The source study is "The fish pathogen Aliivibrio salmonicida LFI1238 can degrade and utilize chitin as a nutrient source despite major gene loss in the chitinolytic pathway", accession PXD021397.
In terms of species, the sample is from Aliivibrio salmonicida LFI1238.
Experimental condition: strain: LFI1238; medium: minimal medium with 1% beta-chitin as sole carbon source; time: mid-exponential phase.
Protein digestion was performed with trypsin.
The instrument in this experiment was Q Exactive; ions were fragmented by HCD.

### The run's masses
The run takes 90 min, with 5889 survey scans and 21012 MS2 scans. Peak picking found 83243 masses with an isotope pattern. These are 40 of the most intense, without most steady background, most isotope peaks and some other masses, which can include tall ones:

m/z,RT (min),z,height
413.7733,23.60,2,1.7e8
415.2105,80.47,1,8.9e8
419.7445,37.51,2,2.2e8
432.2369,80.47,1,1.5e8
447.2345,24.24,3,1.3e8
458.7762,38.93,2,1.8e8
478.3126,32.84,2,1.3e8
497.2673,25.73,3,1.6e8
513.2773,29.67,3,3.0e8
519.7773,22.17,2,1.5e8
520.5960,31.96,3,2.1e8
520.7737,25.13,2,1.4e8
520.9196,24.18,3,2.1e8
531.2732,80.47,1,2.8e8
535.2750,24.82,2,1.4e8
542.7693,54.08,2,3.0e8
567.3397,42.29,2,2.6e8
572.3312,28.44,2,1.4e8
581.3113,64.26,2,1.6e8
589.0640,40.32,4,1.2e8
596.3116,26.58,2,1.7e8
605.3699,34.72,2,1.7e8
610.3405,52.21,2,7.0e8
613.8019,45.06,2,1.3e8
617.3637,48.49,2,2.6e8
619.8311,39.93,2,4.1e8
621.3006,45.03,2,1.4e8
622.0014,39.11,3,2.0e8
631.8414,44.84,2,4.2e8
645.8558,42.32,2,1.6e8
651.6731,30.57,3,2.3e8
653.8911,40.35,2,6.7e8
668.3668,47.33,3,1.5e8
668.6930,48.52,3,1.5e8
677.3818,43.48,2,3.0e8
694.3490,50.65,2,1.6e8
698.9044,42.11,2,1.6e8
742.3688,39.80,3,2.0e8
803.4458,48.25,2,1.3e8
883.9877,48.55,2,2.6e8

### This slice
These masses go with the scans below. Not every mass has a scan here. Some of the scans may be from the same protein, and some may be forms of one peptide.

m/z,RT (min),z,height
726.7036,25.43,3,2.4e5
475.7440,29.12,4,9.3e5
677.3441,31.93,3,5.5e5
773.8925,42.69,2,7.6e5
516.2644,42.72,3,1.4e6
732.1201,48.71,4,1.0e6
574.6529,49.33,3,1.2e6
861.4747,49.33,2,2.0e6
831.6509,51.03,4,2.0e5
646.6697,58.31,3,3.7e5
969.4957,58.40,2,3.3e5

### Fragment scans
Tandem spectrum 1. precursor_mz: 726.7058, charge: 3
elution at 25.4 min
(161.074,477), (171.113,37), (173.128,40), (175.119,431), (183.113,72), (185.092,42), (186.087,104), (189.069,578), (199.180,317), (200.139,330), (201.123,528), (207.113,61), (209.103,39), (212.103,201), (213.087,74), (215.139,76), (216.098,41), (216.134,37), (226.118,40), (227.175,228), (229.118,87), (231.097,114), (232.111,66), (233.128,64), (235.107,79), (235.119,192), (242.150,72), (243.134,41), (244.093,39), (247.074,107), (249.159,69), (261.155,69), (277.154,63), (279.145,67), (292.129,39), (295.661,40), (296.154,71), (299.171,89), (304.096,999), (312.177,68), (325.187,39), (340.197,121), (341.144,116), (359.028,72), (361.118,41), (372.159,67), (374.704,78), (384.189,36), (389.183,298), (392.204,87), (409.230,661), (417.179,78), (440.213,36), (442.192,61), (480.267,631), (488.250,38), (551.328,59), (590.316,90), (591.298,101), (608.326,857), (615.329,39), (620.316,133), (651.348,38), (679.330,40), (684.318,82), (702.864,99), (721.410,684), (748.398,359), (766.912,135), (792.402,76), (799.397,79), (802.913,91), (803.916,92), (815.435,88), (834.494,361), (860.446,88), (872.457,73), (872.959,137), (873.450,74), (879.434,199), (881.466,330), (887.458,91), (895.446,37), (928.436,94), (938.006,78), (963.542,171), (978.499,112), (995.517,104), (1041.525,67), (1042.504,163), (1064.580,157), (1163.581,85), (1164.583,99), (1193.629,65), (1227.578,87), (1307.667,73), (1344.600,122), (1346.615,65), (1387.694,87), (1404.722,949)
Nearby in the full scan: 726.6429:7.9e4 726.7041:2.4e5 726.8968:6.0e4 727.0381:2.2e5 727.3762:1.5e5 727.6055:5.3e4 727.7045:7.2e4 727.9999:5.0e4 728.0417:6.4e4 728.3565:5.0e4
Best match: GMDIGTAKPNETELLQAPHR 99%
Source protein: tRNA dimethylallyltransferase (miaA, B6EMQ8)
Identified fragments: 161.07 -> a2, 171.11 -> internal IG, 175.12 -> y1, 189.07 -> b2, 199.18 -> internal LL-CO, 200.14 -> internal AK, 201.12 -> internal DI-CO, 212.10 -> internal PN, 213.09 -> internal ET-H2O, 215.14 -> internal EL-CO, 216.10 -> internal NE-CO, 227.18 -> internal LL, 229.12 -> internal DI, 231.10 -> internal ET, 235.12 -> internal PH, 242.15 -> internal LQ, 243.13 -> internal EL, 244.09 -> internal NE, 247.07 -> internal MD, 296.15 -> y5-NH3++, 304.10 -> b3, 312.18 -> y2, 340.20 -> internal KPN, 341.14 -> internal PNE, 389.18 -> a4, 392.20 -> y3-NH3, 409.23 -> y3, 417.18 -> b4, 442.19 -> internal PNET, 480.27 -> y4, 591.30 -> y5-NH3, 608.33 -> y5, 684.32 -> internal PNETEL, 702.86 -> y12++, 721.41 -> y6, 766.91 -> y13++, 834.49 -> y7, 872.46 -> y16-H2O++, 872.96 -> y16-NH3++, 881.47 -> y16++, 938.01 -> y17++, 963.54 -> y8, 995.52 -> y18++, 1064.58 -> y9, 1193.63 -> y10, 1307.67 -> y11, 1344.60 -> b13, 1387.69 -> y12-NH3, 1404.72 -> y12

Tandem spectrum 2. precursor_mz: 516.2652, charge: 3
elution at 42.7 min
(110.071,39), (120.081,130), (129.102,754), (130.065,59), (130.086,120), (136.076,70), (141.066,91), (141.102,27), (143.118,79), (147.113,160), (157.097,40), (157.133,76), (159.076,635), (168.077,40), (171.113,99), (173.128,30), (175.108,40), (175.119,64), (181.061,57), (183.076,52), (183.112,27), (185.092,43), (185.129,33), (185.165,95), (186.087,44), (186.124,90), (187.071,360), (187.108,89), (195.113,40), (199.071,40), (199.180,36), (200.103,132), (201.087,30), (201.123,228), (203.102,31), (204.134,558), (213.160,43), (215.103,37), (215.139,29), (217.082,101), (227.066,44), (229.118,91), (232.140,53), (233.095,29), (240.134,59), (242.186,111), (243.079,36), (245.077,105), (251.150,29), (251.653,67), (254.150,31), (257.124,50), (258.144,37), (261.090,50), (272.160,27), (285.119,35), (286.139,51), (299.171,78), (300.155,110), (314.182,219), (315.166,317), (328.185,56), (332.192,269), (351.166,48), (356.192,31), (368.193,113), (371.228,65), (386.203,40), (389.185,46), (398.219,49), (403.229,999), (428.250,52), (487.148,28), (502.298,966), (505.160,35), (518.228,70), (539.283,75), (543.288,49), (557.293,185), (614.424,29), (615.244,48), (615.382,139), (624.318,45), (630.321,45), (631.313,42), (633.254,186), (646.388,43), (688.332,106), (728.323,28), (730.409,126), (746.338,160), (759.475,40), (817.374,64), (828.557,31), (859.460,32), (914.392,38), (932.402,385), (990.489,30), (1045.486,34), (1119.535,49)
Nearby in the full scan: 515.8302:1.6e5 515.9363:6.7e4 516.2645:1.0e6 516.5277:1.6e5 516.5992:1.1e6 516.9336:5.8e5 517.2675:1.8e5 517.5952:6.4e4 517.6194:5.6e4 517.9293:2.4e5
Best match: DALKEMEDIVAQGK 99%
Source protein: tRNA dimethylallyltransferase (miaA, B6EMQ8)
Identified fragments: 129.10 -> y1-H2O, 130.09 -> y1-NH3, 143.12 -> internal VA-CO, 147.11 -> y1, 157.13 -> internal AL-CO, 159.08 -> a2, 171.11 -> internal VA, 185.13 -> internal AL, 185.17 -> internal IV-CO, 186.09 -> internal QG, 186.12 -> y2-H2O, 187.07 -> b2, 187.11 -> y2-NH3, 200.10 -> internal AQ, 201.12 -> internal DI-CO, 204.13 -> y2, 213.16 -> internal IV, 217.08 -> internal ED-CO, 227.07 -> internal ED-H2O, 229.12 -> internal DI, 233.10 -> internal EM-CO, 240.13 -> internal KE-H2O, 242.19 -> internal LK, 243.08 -> internal EM-H2O, 245.08 -> internal ED, 251.65 -> y5++, 257.12 -> internal AQG, 258.14 -> internal KE, 261.09 -> internal EM, 272.16 -> a3, 299.17 -> internal VAQ, 300.16 -> b3, 314.18 -> y3-H2O, 315.17 -> y3-NH3, 328.19 -> internal DIV, 332.19 -> y3, 356.19 -> internal VAQG, 371.23 -> internal LKE, 386.20 -> y4-NH3, 389.19 -> internal KEM, 403.23 -> y4, 428.25 -> b4, 502.30 -> y5, 505.16 -> internal EMED, 518.23 -> internal KEME, 539.28 -> b5-H2O, 557.29 -> b5, 615.38 -> y6, 624.32 -> y11++, 688.33 -> b6, 730.41 -> y7, 817.37 -> b7, 914.39 -> b8-H2O, 932.40 -> b8, 990.49 -> y9, 1045.49 -> b9, 1119.54 -> y10

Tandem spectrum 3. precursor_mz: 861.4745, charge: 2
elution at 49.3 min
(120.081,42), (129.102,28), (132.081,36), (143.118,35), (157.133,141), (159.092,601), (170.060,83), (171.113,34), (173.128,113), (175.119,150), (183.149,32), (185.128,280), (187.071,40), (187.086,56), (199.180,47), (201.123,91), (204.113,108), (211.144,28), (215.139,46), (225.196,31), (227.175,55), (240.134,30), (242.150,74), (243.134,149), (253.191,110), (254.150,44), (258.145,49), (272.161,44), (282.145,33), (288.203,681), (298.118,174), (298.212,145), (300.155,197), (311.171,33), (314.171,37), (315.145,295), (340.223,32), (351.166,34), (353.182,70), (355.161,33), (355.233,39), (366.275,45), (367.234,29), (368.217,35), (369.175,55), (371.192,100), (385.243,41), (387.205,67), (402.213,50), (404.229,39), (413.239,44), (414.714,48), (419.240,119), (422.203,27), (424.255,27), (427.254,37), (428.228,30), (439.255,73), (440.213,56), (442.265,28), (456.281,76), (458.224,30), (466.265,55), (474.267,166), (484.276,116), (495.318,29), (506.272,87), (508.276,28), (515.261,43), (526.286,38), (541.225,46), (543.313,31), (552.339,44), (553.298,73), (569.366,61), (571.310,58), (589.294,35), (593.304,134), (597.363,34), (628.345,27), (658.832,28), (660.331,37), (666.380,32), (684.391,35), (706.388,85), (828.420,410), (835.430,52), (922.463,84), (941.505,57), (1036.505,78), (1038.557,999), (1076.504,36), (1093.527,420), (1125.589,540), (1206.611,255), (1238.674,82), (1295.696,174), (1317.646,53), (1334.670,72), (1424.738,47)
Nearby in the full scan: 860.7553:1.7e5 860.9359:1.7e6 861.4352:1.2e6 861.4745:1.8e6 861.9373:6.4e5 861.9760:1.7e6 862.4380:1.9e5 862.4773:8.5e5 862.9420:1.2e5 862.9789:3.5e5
Best match: ALLEGLSPLPAADADIR 99%
Source protein: tRNA dimethylallyltransferase (miaA, B6EMQ8)
Identified fragments: 143.12 -> internal GL-CO, 157.13 -> a2, 171.11 -> internal GL, 175.12 -> y1, 183.15 -> internal PL-CO, 185.13 -> b2, 187.07 -> internal EG, 199.18 -> internal LL-CO, 211.14 -> internal PL, 215.14 -> internal LE-CO, 227.18 -> internal LL, 240.13 -> internal PAA, 243.13 -> internal LE, 258.15 -> internal GLS, 282.15 -> internal LEG-H2O, 288.20 -> y2, 298.21 -> b3, 300.16 -> internal LEG, 355.16 -> internal PAAD, 413.24 -> internal LLEG, 414.71 -> y8++, 427.25 -> b4, 456.28 -> a5, 466.27 -> b5-H2O, 474.27 -> y4, 484.28 -> b5, 541.23 -> internal PAADAD, 569.37 -> a6, 589.29 -> y5, 597.36 -> b6, 660.33 -> y6, 666.38 -> b7-H2O, 684.39 -> b7, 828.42 -> y8, 941.51 -> y9, 1038.56 -> y10, 1125.59 -> y11, 1238.67 -> y12, 1295.70 -> y13, 1424.74 -> y14
Likely co-fragmented peptide: SLWQLGNSEISSPFR/2 at m/z 860.94, with 201.12 -> b2, 387.21 -> b3, 419.24 -> y3, 506.27 -> y4, 515.26 -> b4, 593.30 -> y5, 628.35 -> b5, 706.39 -> y6, 835.43 -> y7, 922.46 -> y8, 1036.51 -> y9, 1093.53 -> y10, 1206.61 -> y11, 1334.67 -> y12

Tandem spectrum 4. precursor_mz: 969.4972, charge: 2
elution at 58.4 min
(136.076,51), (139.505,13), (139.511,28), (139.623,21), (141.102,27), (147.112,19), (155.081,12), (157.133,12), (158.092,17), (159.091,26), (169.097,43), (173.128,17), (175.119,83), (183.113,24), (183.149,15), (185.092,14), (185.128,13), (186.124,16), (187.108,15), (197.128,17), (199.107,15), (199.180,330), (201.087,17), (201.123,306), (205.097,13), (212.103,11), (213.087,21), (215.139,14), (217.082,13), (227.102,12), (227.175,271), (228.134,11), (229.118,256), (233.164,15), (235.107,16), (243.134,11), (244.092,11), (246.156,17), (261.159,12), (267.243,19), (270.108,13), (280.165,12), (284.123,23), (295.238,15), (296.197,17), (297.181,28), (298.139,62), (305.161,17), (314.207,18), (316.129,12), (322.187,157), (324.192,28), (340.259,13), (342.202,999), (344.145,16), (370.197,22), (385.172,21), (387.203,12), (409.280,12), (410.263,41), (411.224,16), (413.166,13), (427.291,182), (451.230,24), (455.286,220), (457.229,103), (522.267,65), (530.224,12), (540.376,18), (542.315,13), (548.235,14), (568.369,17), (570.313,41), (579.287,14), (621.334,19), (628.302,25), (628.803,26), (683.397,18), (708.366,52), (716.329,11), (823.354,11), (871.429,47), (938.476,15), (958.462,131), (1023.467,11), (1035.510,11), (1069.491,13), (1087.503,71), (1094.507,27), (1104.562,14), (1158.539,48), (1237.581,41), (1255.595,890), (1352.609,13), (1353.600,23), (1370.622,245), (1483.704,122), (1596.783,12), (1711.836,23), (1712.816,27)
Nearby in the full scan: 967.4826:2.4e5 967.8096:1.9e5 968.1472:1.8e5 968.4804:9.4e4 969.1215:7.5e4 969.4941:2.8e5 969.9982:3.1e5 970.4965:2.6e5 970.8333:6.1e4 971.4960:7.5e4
Best match: LIDILDPAESYSVAEFR 99%
Source protein: tRNA dimethylallyltransferase (miaA, B6EMQ8)
Identified fragments: 136.08 -> imm. Y, 141.10 -> internal PA-CO, 158.09 -> y1-NH3, 169.10 -> internal PA, 175.12 -> y1, 185.09 -> internal DP-CO, 187.11 -> internal SV, 199.18 -> a2, 201.09 -> internal AE, 201.12 -> internal ID-CO, 213.09 -> internal DP, 217.08 -> internal ES, 227.18 -> b2, 229.12 -> internal ID, 284.12 -> internal DPA, 298.14 -> internal PAE, 305.16 -> y2-NH3, 314.21 -> a3, 322.19 -> y2, 324.19 -> b3-H2O, 342.20 -> b3, 385.17 -> internal PAES, 413.17 -> internal DPAE, 427.29 -> a4, 451.23 -> y3, 455.29 -> b4, 457.23 -> internal DILD, 522.27 -> y4, 540.38 -> a5, 548.24 -> internal PAESY, 568.37 -> b5, 621.33 -> y5, 628.30 -> y11++, 628.80 -> y11++ 13C, 683.40 -> b6, 708.37 -> y6, 871.43 -> y7, 958.46 -> y8, 1069.49 -> y9-H2O, 1087.50 -> y9, 1158.54 -> y10, 1237.58 -> y11-H2O, 1255.60 -> y11, 1352.61 -> y12-H2O, 1353.60 -> y12-NH3, 1370.62 -> y12, 1483.70 -> y13, 1596.78 -> y14

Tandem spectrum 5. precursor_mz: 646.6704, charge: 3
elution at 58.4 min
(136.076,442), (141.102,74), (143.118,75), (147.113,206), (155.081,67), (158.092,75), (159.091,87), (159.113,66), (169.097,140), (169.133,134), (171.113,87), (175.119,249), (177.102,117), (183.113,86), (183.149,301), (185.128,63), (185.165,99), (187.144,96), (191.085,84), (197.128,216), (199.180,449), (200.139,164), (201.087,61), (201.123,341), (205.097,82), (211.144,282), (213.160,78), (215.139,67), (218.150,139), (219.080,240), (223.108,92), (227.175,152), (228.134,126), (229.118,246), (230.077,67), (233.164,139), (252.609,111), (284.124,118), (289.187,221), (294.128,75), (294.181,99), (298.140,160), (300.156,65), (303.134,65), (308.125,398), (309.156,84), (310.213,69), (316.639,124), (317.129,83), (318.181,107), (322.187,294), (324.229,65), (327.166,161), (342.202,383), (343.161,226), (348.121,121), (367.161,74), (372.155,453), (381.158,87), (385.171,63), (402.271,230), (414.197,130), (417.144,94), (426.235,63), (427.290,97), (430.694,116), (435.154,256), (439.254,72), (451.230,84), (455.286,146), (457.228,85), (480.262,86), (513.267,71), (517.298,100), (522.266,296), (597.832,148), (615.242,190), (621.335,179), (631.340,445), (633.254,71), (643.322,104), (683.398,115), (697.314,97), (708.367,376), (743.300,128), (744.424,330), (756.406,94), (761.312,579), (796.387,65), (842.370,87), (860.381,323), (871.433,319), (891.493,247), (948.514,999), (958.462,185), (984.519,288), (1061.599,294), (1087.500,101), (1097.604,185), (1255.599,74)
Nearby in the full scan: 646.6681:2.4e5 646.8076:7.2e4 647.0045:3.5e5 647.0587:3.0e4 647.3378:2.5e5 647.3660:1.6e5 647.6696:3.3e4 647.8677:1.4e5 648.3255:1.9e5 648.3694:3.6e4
Same neutral mass as scan 4, at another charge and at about the same time. Recurring here: that scan's y3, y4, y5, y6, y7, y8, y9 and y11.
Best match: LIDILDPAESYSVAEFR 90%
Source protein: tRNA dimethylallyltransferase (miaA, B6EMQ8)
Identified fragments: 136.08 -> imm. Y, 158.09 -> y1-NH3, 175.12 -> y1, 199.18 -> a2, 227.18 -> b2, 284.12 -> internal DPA, 298.14 -> internal PAE, 300.16 -> internal VAE, 322.19 -> y2, 342.20 -> b3, 385.17 -> internal PAES, 427.29 -> a4, 439.25 -> internal ILDP, 451.23 -> y3, 455.29 -> b4, 457.23 -> internal DILD, 522.27 -> y4, 621.34 -> y5, 683.40 -> b6, 708.37 -> y6, 871.43 -> y7, 958.46 -> y8, 1087.50 -> y9, 1255.60 -> y11

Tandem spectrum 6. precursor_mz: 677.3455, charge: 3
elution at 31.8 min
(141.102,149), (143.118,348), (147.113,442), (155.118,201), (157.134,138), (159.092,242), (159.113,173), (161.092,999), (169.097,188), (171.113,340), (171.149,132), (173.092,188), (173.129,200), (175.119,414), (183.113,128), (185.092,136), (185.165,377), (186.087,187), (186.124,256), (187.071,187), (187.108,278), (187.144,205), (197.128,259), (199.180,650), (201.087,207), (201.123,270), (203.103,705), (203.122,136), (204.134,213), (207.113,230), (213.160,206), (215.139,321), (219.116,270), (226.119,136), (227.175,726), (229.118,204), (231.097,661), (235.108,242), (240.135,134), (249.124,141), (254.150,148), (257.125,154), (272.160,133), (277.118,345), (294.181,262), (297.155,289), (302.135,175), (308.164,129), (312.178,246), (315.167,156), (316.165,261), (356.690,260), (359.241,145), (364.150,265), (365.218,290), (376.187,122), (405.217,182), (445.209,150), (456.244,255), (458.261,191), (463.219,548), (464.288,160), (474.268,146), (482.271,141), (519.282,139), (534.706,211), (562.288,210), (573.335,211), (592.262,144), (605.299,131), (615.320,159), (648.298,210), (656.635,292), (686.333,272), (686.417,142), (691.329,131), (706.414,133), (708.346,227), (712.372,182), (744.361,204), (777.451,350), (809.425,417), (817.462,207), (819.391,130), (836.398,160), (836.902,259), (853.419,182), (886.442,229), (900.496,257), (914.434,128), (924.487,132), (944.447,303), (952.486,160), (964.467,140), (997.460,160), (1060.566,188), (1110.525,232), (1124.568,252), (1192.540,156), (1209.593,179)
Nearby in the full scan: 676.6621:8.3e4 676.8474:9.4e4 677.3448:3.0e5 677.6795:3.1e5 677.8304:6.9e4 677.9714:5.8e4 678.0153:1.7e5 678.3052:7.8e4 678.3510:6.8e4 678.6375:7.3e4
Best match: no confident match

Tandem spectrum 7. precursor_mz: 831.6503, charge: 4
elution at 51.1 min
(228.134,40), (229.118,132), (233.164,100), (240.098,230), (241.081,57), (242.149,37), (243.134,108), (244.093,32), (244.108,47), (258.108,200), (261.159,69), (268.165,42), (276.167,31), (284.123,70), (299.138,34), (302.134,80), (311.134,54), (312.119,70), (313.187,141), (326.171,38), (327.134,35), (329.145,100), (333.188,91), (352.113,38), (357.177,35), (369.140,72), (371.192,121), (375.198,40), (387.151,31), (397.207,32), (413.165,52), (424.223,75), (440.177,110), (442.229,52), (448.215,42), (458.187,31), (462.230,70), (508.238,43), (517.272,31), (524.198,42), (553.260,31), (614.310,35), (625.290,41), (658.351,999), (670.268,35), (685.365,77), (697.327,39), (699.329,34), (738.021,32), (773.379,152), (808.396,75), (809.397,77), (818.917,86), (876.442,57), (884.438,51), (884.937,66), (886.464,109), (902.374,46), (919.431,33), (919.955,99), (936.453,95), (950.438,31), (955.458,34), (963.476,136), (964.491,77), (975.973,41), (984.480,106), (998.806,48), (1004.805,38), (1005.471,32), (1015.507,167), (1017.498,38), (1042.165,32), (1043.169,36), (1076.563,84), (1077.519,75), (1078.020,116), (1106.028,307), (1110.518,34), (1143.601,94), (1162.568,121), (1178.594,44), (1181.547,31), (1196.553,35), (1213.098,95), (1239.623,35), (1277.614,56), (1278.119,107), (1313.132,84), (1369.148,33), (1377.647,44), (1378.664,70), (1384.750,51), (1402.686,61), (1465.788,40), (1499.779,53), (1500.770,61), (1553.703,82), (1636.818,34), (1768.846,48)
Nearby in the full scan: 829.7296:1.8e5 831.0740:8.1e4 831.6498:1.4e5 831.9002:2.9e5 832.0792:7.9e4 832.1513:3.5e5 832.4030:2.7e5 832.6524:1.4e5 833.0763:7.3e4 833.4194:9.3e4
Best match: AQIEQEAETLGWEAMHDQLKEIDPVSAER 99%
Source protein: tRNA dimethylallyltransferase (miaA, B6EMQ8)
Identified fragments: 229.12 -> internal ID, 240.10 -> internal EQ-H2O, 242.15 -> internal QI, 243.13 -> internal IE, 244.09 -> internal DQ, 244.11 -> internal GW, 258.11 -> internal EQ, 284.12 -> internal AET-H2O, 302.13 -> internal AET, 311.13 -> internal QEA-H2O, 313.19 -> b3, 326.17 -> internal IDP, 329.15 -> internal QEA, 357.18 -> internal DQL, 369.14 -> internal EQE-H2O, 371.19 -> internal QIE, 375.20 -> y3, 387.15 -> internal EQE, 424.22 -> b4-H2O, 442.23 -> b4, 458.19 -> internal EQEA, 462.23 -> y4, 553.26 -> b5-NH3, 658.35 -> y6, 699.33 -> b6, 773.38 -> y7, 818.92 -> y14++, 884.44 -> y15++, 884.94 -> y15++ 13C, 886.46 -> y8, 919.96 -> y16++, 975.97 -> y17-NH3++, 984.48 -> y17++, 1015.51 -> y9, 1042.17 -> y27+++, 1077.52 -> y18++, 1078.02 -> y18++ 13C, 1106.03 -> y19++, 1143.60 -> y10, 1162.57 -> y20++, 1213.10 -> y21++, 1277.61 -> y22++, 1278.12 -> y22++ 13C, 1313.13 -> y23++, 1369.15 -> y24-NH3++, 1377.65 -> y24++, 1384.75 -> y12, 1499.78 -> y13, 1500.77 -> y13 13C, 1636.82 -> y14

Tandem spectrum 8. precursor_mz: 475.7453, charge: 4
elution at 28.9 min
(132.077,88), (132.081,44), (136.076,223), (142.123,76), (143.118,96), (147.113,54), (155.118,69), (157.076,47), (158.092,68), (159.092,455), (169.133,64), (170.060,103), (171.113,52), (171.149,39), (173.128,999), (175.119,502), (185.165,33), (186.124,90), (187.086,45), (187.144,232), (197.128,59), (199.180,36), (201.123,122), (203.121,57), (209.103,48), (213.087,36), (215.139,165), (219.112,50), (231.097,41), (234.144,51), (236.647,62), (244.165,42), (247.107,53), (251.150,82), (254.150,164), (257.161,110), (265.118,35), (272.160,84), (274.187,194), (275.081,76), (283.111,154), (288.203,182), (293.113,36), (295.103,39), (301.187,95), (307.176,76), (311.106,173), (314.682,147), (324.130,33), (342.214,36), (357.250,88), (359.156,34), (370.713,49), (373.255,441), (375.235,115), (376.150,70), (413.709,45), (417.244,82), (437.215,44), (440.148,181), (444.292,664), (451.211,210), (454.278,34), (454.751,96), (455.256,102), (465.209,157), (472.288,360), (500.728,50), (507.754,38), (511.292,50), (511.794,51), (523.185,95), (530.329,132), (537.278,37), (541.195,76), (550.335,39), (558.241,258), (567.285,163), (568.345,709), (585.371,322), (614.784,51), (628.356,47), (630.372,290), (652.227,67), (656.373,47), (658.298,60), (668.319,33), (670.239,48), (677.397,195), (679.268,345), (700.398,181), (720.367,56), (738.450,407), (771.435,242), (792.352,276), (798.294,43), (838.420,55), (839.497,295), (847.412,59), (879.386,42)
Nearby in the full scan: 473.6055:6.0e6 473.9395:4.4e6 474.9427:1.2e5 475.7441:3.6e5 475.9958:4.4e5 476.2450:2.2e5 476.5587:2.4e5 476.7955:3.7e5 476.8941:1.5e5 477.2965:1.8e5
Best match: SLYERDDLHADLPSIR 99%
Source protein: tRNA dimethylallyltransferase (miaA, B6EMQ8)
Identified fragments: 136.08 -> imm. Y, 158.09 -> y1-NH3, 173.13 -> a2, 175.12 -> y1, 201.12 -> b2, 236.65 -> y4++, 288.20 -> y2, 324.13 -> internal HAD, 375.24 -> y3, 437.22 -> internal DLHA, 454.28 -> y4-H2O, 454.75 -> y8++, 455.26 -> y4-NH3, 472.29 -> y4, 511.29 -> y9++, 511.79 -> y9++ 13C, 567.29 -> y14+++, 568.35 -> y5-NH3, 585.37 -> y5, 658.30 -> b11++, 700.40 -> y6, 771.44 -> y7, 879.39 -> b7
Likely co-fragmented peptide: M(ox)YETEQWAVVR/3 at m/z 476.56, with 274.19 -> y2, 311.11 -> b2, 373.26 -> y3, 440.15 -> b3, 444.29 -> y4, 541.20 -> b4, 630.37 -> y5, 670.24 -> b5, 798.29 -> b6

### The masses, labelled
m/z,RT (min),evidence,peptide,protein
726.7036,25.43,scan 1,GMDIGTAKPNETELLQAPHR,miaA
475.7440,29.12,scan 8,SLYERDDLHADLPSIR,miaA
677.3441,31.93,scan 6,no label,-
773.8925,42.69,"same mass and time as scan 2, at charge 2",DALKEMEDIVAQGK,miaA
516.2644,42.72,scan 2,DALKEMEDIVAQGK,miaA
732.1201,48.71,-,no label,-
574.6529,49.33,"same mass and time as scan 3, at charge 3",ALLEGLSPLPAADADIR,miaA
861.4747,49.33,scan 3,ALLEGLSPLPAADADIR,miaA
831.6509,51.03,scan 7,AQIEQEAETLGWEAMHDQLKEIDPVSAER,miaA
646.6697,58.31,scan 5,LIDILDPAESYSVAEFR,miaA
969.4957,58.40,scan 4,LIDILDPAESYSVAEFR,miaA

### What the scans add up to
- Scans 1, 2, 3, 4, 5, 7 and 8: 6 peptides of tRNA dimethylallyltransferase (miaA, B6EMQ8). These scans cover residues 45-81, 83-96, 110-155 and 228-243 of its 313 residues.